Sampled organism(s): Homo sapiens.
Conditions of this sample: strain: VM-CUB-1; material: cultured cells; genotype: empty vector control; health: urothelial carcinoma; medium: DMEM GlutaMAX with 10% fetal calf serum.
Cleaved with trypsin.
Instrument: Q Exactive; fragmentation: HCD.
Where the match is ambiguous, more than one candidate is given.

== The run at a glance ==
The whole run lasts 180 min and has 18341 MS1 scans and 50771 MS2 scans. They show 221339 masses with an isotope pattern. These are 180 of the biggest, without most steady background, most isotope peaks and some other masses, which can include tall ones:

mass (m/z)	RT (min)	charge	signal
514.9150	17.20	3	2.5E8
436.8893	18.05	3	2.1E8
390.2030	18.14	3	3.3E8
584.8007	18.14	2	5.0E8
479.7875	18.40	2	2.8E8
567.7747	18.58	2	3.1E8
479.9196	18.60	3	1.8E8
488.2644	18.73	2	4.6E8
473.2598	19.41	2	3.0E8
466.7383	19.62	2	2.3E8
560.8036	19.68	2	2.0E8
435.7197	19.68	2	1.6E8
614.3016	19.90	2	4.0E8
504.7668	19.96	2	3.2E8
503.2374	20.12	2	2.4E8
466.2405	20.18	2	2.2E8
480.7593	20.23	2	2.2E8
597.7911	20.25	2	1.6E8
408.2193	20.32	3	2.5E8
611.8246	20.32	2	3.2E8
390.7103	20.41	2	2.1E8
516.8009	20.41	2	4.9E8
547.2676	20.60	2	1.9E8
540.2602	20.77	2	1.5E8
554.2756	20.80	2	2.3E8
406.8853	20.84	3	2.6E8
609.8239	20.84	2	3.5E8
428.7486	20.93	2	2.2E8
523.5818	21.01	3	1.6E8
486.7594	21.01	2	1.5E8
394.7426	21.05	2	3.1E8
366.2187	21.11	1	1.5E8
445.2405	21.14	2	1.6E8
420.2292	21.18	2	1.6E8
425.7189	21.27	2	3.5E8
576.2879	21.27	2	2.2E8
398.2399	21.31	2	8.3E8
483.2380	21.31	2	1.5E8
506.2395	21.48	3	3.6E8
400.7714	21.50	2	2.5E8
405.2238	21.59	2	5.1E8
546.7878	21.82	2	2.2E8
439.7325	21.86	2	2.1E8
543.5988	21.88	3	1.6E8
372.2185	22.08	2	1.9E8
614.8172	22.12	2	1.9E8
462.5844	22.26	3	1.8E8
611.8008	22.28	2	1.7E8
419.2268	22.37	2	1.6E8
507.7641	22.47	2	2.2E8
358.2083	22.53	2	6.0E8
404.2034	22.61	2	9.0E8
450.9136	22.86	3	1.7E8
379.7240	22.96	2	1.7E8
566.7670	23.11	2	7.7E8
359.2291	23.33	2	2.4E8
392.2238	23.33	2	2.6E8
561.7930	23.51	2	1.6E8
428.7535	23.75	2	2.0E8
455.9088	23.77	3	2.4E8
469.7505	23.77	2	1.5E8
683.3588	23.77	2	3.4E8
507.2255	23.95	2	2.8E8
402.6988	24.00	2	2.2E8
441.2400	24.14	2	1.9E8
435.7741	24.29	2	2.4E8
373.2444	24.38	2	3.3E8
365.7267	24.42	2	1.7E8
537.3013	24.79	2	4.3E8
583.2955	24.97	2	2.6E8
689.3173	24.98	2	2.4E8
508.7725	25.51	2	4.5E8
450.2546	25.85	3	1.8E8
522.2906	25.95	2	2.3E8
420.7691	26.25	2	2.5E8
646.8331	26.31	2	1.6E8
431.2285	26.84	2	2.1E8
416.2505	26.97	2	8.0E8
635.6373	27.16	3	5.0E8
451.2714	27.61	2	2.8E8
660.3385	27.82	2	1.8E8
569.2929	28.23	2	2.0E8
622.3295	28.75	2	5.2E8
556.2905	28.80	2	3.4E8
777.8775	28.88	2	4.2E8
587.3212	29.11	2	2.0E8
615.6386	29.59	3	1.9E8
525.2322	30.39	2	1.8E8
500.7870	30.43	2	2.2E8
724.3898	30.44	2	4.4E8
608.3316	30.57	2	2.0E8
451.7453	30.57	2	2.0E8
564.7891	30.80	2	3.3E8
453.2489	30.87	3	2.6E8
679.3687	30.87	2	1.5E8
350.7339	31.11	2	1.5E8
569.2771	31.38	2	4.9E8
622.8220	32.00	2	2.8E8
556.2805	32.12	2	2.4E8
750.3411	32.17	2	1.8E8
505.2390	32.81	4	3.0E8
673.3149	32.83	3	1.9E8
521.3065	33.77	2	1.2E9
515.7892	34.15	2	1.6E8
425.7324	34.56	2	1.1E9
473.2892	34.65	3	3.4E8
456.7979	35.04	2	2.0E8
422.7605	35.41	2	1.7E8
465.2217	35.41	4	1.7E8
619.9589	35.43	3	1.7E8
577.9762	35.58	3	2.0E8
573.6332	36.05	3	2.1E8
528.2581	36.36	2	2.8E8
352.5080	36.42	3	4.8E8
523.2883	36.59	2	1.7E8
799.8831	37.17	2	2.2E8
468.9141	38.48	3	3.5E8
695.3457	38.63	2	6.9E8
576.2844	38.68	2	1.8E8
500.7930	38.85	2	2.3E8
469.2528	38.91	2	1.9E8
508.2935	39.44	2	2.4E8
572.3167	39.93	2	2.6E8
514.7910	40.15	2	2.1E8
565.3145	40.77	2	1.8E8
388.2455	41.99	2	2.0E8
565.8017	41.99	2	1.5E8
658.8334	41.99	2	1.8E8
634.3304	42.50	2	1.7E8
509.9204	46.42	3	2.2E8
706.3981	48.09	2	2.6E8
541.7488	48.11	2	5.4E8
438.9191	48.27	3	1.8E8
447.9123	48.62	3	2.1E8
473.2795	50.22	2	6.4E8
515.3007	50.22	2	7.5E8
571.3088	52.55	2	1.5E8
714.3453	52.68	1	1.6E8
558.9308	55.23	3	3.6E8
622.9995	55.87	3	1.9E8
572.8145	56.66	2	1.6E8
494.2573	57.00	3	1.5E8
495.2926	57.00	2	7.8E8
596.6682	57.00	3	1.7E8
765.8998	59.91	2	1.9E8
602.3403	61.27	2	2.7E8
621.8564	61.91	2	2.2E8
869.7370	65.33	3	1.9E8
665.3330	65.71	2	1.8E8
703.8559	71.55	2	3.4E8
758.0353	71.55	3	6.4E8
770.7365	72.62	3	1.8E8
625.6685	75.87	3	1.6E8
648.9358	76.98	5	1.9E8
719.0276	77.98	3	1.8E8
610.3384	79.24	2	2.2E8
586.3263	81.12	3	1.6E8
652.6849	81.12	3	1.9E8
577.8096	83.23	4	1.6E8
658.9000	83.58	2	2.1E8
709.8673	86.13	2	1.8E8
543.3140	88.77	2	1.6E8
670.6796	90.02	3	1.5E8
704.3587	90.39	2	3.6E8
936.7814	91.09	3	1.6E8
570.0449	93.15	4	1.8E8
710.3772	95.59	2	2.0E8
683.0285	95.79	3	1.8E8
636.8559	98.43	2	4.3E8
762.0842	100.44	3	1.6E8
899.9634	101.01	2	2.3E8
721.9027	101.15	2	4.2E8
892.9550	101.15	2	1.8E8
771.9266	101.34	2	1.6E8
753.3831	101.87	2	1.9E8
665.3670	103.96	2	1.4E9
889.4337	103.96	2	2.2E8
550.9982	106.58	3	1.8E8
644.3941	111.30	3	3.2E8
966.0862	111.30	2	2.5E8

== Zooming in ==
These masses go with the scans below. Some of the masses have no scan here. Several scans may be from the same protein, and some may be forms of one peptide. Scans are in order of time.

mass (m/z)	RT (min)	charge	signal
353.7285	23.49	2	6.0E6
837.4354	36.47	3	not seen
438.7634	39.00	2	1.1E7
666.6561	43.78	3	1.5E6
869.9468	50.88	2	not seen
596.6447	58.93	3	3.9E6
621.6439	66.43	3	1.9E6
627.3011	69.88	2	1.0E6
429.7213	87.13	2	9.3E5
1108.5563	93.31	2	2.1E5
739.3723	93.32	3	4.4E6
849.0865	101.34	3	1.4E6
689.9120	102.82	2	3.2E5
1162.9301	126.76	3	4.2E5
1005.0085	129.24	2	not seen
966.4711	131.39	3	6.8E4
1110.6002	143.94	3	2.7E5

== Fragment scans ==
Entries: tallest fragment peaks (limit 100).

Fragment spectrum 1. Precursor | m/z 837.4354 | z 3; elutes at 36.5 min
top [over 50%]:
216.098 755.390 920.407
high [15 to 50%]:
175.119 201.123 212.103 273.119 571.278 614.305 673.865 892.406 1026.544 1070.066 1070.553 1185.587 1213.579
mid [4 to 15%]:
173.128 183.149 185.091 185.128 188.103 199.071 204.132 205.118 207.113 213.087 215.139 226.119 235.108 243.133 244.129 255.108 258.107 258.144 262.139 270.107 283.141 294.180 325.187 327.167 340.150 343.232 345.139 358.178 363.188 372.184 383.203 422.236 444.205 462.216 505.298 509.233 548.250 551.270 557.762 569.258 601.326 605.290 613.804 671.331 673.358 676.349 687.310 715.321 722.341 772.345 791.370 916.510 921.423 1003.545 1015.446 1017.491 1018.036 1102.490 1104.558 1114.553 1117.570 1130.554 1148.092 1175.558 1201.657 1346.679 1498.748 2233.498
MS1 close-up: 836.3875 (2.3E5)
First choice: NTGVSPASRPSPGTPTSPSNLTSGLK 0.90
Annotated peaks:
y5	505.298
y9	916.510
y10	1003.545
y12	1201.657
y12 2+	601.326
y21 2+	1026.544
y22 2+	1070.066
y24 2+	1148.092
b2	216.098
b3	273.119
b4	372.184
y21-NH3 2+	1018.036
b2-NH3	199.071
b3-H2O	255.108
a2	188.103
internal GVS-H2O	226.119
internal GVS	244.129
internal TGV	258.144

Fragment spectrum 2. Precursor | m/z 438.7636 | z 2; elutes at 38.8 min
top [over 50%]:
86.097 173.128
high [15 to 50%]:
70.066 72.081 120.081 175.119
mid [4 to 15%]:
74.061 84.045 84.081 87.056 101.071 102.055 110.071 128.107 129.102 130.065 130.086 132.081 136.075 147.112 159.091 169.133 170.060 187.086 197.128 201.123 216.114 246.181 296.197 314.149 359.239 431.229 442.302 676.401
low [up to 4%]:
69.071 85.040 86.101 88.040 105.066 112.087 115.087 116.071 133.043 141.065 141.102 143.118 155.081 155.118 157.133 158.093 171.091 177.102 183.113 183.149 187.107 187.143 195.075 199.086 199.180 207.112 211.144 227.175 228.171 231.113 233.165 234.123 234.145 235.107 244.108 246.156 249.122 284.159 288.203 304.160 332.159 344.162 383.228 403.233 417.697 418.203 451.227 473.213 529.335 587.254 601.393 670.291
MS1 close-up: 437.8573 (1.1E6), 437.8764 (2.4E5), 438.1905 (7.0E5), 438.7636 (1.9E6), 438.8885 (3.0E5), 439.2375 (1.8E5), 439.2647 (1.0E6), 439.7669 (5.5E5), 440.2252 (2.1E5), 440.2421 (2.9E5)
First choice: SIFSPVVK 0.98
Annotated peaks:
y1	147.112
y2	246.181
y4	442.302
y5	529.335
y6	676.401
b2	201.123
y1-H2O	129.102
y1-NH3	130.086
y2-H2O	228.171
b2-H2O	183.113
a2	173.128
internal PV-CO	169.133
internal PV	197.128
internal FS-CO	207.112
internal FS	235.107
internal SPV	284.159
internal PVV	296.197
internal FSP-H2O	314.149
internal FSP	332.159
internal SPVV	383.228
internal FSPV	431.229
immonium P	70.066
immonium V	72.081
immonium K-NH3	84.081
immonium L/I	86.097
immonium F	120.081

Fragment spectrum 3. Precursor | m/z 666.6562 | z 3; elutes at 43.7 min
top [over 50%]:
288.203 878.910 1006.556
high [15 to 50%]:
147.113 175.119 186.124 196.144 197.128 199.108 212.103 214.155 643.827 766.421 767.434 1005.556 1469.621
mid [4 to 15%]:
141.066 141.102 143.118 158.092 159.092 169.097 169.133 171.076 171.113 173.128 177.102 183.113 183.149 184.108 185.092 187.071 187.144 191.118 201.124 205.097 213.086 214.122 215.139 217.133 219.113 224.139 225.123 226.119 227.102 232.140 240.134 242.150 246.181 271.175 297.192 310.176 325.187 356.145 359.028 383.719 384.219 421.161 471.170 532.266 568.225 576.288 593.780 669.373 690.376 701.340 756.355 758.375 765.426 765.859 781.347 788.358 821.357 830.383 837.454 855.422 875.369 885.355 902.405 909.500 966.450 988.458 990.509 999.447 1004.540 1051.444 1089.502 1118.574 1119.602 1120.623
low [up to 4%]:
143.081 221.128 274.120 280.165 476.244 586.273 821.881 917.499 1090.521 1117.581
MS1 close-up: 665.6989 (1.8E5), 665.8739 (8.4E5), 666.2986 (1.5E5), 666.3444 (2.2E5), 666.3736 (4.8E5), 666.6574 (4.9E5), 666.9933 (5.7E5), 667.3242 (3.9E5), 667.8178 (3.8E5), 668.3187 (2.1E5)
First choice: QLPEEDFRQPPEEDLR 0.99
Annotated peaks:
y1	175.119
y2	288.203
y4	532.266
y6	758.375
y7	855.422
y10 2+	643.827
y11 2+	701.340
y12 2+	765.859
y13 2+	830.383
y14 2+	878.910
y14 3+	586.273
b2	242.150
y1-NH3	158.092
y2-NH3	271.175
y8-NH3	966.450
b2-H2O	224.139
b2-NH3	225.123
a2	214.155
internal PEE	356.145
internal PEED	471.170
internal PPEED	568.225

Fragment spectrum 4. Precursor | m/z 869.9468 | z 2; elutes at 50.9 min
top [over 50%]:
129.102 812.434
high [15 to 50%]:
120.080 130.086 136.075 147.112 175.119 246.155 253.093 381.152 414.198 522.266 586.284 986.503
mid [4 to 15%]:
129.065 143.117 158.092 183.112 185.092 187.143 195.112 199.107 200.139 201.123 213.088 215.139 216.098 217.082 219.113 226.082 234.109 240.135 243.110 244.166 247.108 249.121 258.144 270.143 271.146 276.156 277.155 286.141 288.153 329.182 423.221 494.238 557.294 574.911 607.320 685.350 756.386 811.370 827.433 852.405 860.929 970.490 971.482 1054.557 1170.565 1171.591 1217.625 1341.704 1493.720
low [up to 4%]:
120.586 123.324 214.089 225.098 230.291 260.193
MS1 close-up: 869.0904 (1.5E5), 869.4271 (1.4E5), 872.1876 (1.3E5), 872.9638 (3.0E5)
First choice: DHQLLEPIRDFEAR 0.99
Annotated peaks:
y1	175.119
y2	246.155
y4	522.266
y13 2+	812.434
b2	253.093
b3	381.152
b4	494.238
b5	607.320
b10	1217.625
y1-NH3	158.092
y8-NH3	986.503
y11-NH3	1341.704
a2	225.098
immonium F	120.080

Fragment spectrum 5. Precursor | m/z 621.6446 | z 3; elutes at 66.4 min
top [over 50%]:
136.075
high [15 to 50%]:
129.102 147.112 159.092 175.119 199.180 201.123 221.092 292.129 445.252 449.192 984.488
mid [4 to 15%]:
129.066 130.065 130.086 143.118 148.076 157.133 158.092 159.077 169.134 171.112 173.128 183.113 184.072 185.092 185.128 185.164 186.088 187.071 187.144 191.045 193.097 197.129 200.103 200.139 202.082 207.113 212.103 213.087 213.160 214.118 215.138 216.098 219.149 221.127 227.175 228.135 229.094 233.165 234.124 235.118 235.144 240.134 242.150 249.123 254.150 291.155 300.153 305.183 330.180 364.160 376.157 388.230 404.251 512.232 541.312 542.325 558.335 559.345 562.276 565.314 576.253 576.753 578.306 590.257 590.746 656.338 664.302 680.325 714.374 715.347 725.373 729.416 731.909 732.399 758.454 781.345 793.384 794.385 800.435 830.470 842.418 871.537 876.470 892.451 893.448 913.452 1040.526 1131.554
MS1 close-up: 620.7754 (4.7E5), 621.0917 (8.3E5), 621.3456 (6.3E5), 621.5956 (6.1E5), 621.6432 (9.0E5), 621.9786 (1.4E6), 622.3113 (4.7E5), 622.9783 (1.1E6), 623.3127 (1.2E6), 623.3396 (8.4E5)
First choice: YGALVNNFAAWDHVSAK 0.99
Annotated peaks:
y1	147.112
y3	305.183
y4	404.251
y5	541.312
y6	656.338
y7	842.418
y8	913.452
y9	984.488
y10	1131.554
y12 2+	680.325
b2	221.092
b3	292.129
y1-H2O	129.102
y1-NH3	130.086
y2-H2O	200.139
y2-NH3	201.123
b7-NH3	715.347
a2	193.097
internal GAL	242.150
immonium Y	136.075
immonium W	159.092

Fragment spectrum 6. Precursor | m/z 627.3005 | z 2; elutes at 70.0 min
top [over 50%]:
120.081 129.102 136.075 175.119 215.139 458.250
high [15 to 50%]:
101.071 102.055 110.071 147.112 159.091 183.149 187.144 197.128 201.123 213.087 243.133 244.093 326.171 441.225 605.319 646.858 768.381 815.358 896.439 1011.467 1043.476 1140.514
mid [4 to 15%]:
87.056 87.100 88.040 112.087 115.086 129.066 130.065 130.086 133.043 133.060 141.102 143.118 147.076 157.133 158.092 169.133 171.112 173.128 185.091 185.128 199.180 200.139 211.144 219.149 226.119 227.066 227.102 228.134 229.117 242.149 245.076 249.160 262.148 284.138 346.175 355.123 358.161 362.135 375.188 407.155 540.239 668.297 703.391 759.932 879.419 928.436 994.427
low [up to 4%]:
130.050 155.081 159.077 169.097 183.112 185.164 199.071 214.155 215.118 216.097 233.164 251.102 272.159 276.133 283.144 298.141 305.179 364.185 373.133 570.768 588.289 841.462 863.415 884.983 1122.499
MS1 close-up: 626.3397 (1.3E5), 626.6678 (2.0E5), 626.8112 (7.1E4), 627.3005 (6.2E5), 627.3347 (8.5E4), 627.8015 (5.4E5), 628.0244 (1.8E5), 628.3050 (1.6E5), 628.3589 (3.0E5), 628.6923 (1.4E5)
First choice: LEDQYFPWR 0.99
Annotated peaks:
y1	175.119
y3	458.250
y4	605.319
y5	768.381
y6	896.439
y7	1011.467
y8	1140.514
b2	243.133
b3	358.161
y1-NH3	158.092
y3-NH3	441.225
y4-NH3	588.289
y6-NH3	879.419
y8-H2O	1122.499
a2	215.139
internal DQ-CO	216.097
internal ED-H2O	227.066
internal DQ	244.093
internal ED	245.076
internal PW	284.138
internal EDQ-H2O	355.123
internal EDQ	373.133
internal DQY	407.155
immonium D	88.040
immonium Q	101.071
immonium E	102.055
immonium R-NH3	112.087
immonium F	120.081
immonium Y	136.075
immonium W	159.091

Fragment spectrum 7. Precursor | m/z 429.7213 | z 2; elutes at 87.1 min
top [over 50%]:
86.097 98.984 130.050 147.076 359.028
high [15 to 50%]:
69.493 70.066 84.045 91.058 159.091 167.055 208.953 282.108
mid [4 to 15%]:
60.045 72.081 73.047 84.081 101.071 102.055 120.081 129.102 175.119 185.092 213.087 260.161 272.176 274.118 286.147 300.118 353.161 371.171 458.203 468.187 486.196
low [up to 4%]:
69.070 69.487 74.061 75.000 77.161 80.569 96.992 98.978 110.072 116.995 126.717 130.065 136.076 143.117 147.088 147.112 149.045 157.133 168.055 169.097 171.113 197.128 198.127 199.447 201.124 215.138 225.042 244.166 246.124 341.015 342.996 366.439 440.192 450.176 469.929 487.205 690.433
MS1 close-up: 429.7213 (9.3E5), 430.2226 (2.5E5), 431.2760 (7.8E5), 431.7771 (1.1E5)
First choice: DPSWIIQ 0.95
Annotated peaks:
y1	147.076
y2	260.161
b2	213.087
b3	300.118
b4	486.196
y1-NH3	130.050
b3-H2O	282.108
b4-H2O	468.187
a2	185.092
a4	458.203
internal SW-CO	246.124
internal SW	274.118
internal PSW-H2O	353.161
internal PSW	371.171
immonium S	60.045
immonium P	70.066
immonium Q-NH3	84.045
immonium L/I	86.097
immonium Q	101.071
immonium W	159.091

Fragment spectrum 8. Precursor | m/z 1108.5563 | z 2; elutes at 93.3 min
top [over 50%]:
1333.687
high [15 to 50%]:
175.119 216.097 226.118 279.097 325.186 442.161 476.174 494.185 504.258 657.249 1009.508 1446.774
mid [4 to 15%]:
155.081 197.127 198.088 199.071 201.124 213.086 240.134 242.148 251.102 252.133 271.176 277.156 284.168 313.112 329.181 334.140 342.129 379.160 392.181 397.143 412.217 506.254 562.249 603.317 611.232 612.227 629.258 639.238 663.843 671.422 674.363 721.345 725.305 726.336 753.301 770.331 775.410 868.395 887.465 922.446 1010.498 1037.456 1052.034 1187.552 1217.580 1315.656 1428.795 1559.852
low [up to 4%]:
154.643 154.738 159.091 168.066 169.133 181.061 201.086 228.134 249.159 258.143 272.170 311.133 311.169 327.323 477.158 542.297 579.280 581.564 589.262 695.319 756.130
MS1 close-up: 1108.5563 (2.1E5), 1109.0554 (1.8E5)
First choice: SQYDYILPQVSFTAVGYHK 0.99
Annotated peaks:
y2	284.168
y4	504.258
y5	603.317
y6	674.363
y7	775.410
y9	1009.508
y12	1333.687
y13	1446.774
y14	1559.852
b2	216.097
b3	379.160
b4	494.185
b5	657.249
b6	770.331
y12-H2O	1315.656
b2-H2O	198.088
b2-NH3	199.071
b4-H2O	476.174
b4-NH3	477.158
b5-H2O	639.238
b6-NH3	753.301
a5	629.258
internal PQ	226.118
internal QV	228.134
internal YI-CO	249.159
internal YD-CO	251.102
internal YI	277.156
internal YD	279.097
internal PQV	325.186
internal TAVG	329.181
internal DYI	392.181
internal PQVS	412.217
internal YDY	442.161

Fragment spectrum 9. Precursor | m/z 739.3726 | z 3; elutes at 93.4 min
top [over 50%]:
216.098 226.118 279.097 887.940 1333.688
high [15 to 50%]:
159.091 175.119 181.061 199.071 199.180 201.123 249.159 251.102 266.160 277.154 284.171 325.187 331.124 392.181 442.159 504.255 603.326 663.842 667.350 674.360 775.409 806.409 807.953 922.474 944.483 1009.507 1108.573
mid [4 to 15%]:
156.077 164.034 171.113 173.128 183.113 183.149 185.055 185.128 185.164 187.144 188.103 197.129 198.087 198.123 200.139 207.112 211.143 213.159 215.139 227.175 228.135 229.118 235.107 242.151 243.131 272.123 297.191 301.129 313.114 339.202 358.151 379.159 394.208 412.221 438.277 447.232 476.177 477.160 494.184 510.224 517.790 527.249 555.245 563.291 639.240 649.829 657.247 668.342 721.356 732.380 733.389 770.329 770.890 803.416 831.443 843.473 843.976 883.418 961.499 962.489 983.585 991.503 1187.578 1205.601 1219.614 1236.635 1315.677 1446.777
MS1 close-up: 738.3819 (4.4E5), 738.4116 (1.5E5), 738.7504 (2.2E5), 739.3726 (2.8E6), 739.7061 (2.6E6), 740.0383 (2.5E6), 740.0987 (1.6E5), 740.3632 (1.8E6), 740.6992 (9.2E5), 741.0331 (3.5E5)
Same neutral mass as scan 8, at another charge and at about the same time. Recurring here: scan 8's y2, y4, y5, y6, y7, y9, y12 and y13.
First choice: SQYDYILPQVSFTAVGYHK 0.99
Annotated peaks:
y2	284.171
y3	447.232
y4	504.255
y5	603.326
y6	674.360
y7	775.409
y8	922.474
y9	1009.507
y10	1108.573
y11	1236.635
y12	1333.688
y12 2+	667.350
y13	1446.777
b2	216.098
b3	379.159
b4	494.184
b5	657.247
b6	770.329
b7	883.418
y2-H2O	266.160
y9-H2O	991.503
y11-NH3	1219.614
y12-H2O	1315.677
b2-H2O	198.087
b2-NH3	199.071
b4-H2O	476.177
b4-NH3	477.160
b5-H2O	639.240
a2	188.103
internal AVG	228.135
internal PQV	325.187
internal LPQ	339.202
internal GYH	358.151
internal DYI	392.181
internal PQVS	412.221
internal YDY	442.159
internal YDYI	555.245

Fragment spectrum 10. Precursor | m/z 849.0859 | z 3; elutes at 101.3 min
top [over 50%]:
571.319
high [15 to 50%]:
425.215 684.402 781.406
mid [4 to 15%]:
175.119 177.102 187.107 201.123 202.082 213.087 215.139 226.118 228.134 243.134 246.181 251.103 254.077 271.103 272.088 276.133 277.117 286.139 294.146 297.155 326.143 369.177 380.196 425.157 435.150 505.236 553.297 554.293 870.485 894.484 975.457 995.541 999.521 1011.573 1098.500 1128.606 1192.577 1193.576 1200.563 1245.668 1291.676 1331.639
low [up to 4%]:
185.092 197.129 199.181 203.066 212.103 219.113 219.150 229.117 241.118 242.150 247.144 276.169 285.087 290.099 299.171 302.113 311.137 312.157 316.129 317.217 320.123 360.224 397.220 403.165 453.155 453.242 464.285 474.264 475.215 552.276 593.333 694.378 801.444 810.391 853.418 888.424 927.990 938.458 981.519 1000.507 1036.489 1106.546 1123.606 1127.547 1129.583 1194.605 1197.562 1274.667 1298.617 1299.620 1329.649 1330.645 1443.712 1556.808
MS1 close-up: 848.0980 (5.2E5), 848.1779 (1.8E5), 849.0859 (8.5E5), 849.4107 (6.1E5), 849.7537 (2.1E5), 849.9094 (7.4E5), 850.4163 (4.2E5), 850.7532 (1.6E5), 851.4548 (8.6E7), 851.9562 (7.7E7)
First choice: SVSNSILEC[Carbamidomethyl]YTPAQTISTEFAVK 0.90
Annotated peaks:
y2	246.181
y3	317.217
y4	464.285
y5	593.333
y6	694.378
y7	781.406
y8	894.484
y9	995.541
y10	1123.606
y12	1291.676
b2	187.107
b5	475.215
y10-H2O 2+	553.297
y12-NH3	1274.667
y20-H2O 2+	1127.547

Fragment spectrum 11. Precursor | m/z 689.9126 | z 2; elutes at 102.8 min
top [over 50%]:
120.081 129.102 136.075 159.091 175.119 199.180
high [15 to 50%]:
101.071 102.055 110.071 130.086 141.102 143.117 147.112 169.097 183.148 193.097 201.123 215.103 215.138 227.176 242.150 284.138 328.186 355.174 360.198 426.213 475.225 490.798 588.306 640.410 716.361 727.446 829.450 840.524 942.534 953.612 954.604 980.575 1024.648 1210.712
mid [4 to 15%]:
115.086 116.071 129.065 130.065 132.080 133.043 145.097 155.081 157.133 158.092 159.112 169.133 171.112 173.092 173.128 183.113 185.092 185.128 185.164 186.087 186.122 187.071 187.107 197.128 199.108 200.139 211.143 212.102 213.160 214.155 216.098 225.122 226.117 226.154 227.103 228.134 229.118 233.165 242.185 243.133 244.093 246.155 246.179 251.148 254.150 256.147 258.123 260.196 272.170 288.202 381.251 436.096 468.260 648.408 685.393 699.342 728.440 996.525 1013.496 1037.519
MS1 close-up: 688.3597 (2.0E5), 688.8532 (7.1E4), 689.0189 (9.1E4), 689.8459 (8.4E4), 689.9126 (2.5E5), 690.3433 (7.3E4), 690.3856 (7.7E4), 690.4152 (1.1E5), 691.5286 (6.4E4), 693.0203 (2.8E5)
First choice: APWALLSPGVLVR 0.99
Annotated peaks:
y1	175.119
y6	640.410
y7	727.446
y8	840.524
y9	953.612
y10	1024.648
y11	1210.712
b2	169.097
b3	355.174
b4	426.213
y1-NH3	158.092
a2	141.102
internal PGV	254.150
internal PWAL	468.260
immonium W	159.091

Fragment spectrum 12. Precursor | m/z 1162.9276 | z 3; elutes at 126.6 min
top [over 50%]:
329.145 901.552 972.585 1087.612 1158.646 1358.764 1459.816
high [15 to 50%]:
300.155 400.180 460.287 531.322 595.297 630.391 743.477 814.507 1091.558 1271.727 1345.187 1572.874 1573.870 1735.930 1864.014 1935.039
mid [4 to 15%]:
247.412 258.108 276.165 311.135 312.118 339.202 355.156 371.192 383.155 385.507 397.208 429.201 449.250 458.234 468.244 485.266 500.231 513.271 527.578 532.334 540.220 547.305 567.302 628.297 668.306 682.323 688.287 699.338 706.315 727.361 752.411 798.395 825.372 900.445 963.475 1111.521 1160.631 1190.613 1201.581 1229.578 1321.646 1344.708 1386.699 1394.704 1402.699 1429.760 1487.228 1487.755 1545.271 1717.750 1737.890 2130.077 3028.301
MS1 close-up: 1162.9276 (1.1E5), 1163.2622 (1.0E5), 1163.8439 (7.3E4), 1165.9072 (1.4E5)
First choice: AQEALDAVSTLEEGHAQ[Deamidated]YLTSLADASALVAALTR 0.25; alternatively AQEALDAVSTLEEGHAQYLTSLADASALVAALTR at M+1 0.05; alternatively something unlisted 0.70
A deamidated peptide is hard to tell from a heavier isotope of the unmodified one.
Annotated peaks, taking the likeliest candidate:
y2	276.165
y4	460.287
y5	531.322
y6	630.391
y7	743.477
y8	814.507
y9	901.552
y10	972.585
y11	1087.612
y12	1158.646
y13	1271.727
y14	1358.764
y15	1459.816
y16	1572.874
y17	1735.930
y21	2130.077
y26 2+	1345.187
y27 2+	1394.704
y29 2+	1487.755
b3	329.145
b4	400.180
b5	513.271
b6	628.297
b7	699.338
b8	798.395
b3-H2O	311.135
b3-NH3	312.118
b4-NH3	383.155
internal QE	258.108
internal ALD	300.155
internal ALDA	371.192
internal EALD	429.201
y16 isotope	1573.870

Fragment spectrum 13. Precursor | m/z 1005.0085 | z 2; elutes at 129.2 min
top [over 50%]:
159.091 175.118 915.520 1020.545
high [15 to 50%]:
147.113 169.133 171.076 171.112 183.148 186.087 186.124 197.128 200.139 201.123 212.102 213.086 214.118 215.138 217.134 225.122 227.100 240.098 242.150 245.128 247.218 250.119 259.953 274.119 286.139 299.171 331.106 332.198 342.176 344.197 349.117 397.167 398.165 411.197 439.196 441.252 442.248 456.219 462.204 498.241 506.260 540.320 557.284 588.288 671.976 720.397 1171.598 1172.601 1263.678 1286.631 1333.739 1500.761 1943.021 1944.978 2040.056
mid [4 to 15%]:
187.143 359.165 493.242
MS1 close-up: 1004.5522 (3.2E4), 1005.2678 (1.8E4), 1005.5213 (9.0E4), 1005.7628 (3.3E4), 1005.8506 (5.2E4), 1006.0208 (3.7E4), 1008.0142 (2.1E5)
First choice: no confident match

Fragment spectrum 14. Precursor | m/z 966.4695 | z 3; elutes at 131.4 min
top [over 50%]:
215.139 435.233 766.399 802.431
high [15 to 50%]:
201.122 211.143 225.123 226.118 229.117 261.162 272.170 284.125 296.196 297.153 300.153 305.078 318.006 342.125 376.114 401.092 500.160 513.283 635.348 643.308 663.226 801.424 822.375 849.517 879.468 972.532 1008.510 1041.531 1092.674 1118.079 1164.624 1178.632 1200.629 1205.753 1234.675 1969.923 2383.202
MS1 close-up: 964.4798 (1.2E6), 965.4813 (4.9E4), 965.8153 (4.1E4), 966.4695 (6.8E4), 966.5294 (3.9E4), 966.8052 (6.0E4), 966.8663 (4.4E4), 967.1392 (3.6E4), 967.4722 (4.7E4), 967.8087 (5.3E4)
First choice: C[Pyro-carbamidomethyl]C[Carbamidomethyl]PVYFELRPVVETGVELMSLPYR 0.40; alternatively something unlisted 0.60
Annotated peaks:
y3	435.233
y5	635.348
y6	766.399
y7	879.468
y8	1008.510
y10	1164.624
y19 2+	1118.079
b3	401.092
b4	500.160
b5	663.226
internal PVV	296.196

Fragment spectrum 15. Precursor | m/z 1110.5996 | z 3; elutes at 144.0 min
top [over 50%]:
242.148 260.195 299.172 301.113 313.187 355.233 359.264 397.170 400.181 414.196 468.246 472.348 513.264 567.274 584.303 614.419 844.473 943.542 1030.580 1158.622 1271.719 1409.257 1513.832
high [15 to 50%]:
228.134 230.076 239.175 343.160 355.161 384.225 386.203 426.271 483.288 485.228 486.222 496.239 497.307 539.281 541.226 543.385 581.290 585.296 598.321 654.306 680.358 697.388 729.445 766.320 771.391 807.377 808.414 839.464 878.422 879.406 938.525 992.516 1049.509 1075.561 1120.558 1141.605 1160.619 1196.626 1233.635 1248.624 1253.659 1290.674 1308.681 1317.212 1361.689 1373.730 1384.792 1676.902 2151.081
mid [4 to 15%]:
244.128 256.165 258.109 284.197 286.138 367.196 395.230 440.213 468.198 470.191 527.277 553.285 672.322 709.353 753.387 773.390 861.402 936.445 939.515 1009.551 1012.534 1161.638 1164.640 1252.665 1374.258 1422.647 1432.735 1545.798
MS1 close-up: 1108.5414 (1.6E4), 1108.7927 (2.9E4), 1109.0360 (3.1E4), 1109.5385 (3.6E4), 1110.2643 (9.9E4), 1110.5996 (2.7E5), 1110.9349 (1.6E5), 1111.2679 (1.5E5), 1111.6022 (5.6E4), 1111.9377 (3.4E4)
First choice: VADNLAIQLAAVTEDKYEILQSVDDAAIVIK at M+1 0.55; alternatively VADNLAIQ[Deamidated]LAAVTEDKYEILQSVDDAAIVIK 0.25; alternatively something unlisted 0.20
A deamidated peptide is hard to tell from a heavier isotope of the unmodified one.
Annotated peaks, taking the likeliest candidate:
y2	260.195
y3	359.264
y4	472.348
y5	543.385
y6	614.419
y7	729.445
y8	844.473
y9	943.542
y10	1030.580
y11	1158.622
y12	1271.719
y13	1384.792
y14	1513.832
y15	1676.902
y19 2+	1075.561
y21 2+	1160.619
y23 2+	1252.665
b3	286.138
b4	400.181
b5	513.264
b6	584.303
b7	697.388
b9	938.525
b10	1009.551
y11-NH3	1141.605
b5-NH3	496.239
b6-NH3	567.274
b7-NH3	680.358
b8-NH3	808.414
internal NL	228.134
internal DN	230.076
internal IQ	242.148
internal DK	244.128
internal LAA	256.165
internal DAA	258.109
internal AIV	284.197
internal NLA	299.172
internal ADN	301.113
internal AIQ	313.187
internal DNL	343.160
internal IQL	355.233
internal QLAA	384.225
internal ADNL	414.196
internal LAIQ	426.271

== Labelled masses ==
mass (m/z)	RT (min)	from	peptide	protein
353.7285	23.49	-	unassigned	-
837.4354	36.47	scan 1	NTGVSPASRPSPGTPTSPSNLTSGLK	RPRD2
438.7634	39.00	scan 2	SIFSPVVK	MYOF
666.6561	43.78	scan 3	QLPEEDFRQPPEEDLR	RBM12B
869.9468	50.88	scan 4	DHQLLEPIRDFEAR	TRIM29
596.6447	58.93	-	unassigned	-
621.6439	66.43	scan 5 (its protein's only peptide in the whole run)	YGALVNNFAAWDHVSAK	NSUN4 (rests on one peptide)
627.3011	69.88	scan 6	LEDQYFPWR	RCC1L
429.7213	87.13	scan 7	DPSWIIQ	PITRM1
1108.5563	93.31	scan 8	SQYDYILPQVSFTAVGYHK	NOMO2 (or a close relative)
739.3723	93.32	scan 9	SQYDYILPQVSFTAVGYHK	NOMO2 (or a close relative)
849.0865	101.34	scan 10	SVSNSILEC[Carbamidomethyl]YTPAQTISTEFAVK	MET
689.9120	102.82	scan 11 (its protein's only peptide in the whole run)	APWALLSPGVLVR	ZDHHC12 (rests on one peptide)
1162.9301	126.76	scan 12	AQEALDAVSTLEEGHAQ[Deamidated]YLTSLADASALVAALTR (only a guess)	HIP1R, if the peptide is right
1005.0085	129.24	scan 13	unassigned	-
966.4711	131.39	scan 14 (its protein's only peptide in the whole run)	C[Pyro-carbamidomethyl]C[Carbamidomethyl]PVYFELRPVVETGVELMSLPYR (only a guess)	CHAF1B, if the peptide is right (rests on one peptide)
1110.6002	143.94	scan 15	VADNLAIQLAAVTEDKYEILQSVDDAAIVIK at M+1 (uncertain)	ILF3, if the peptide is right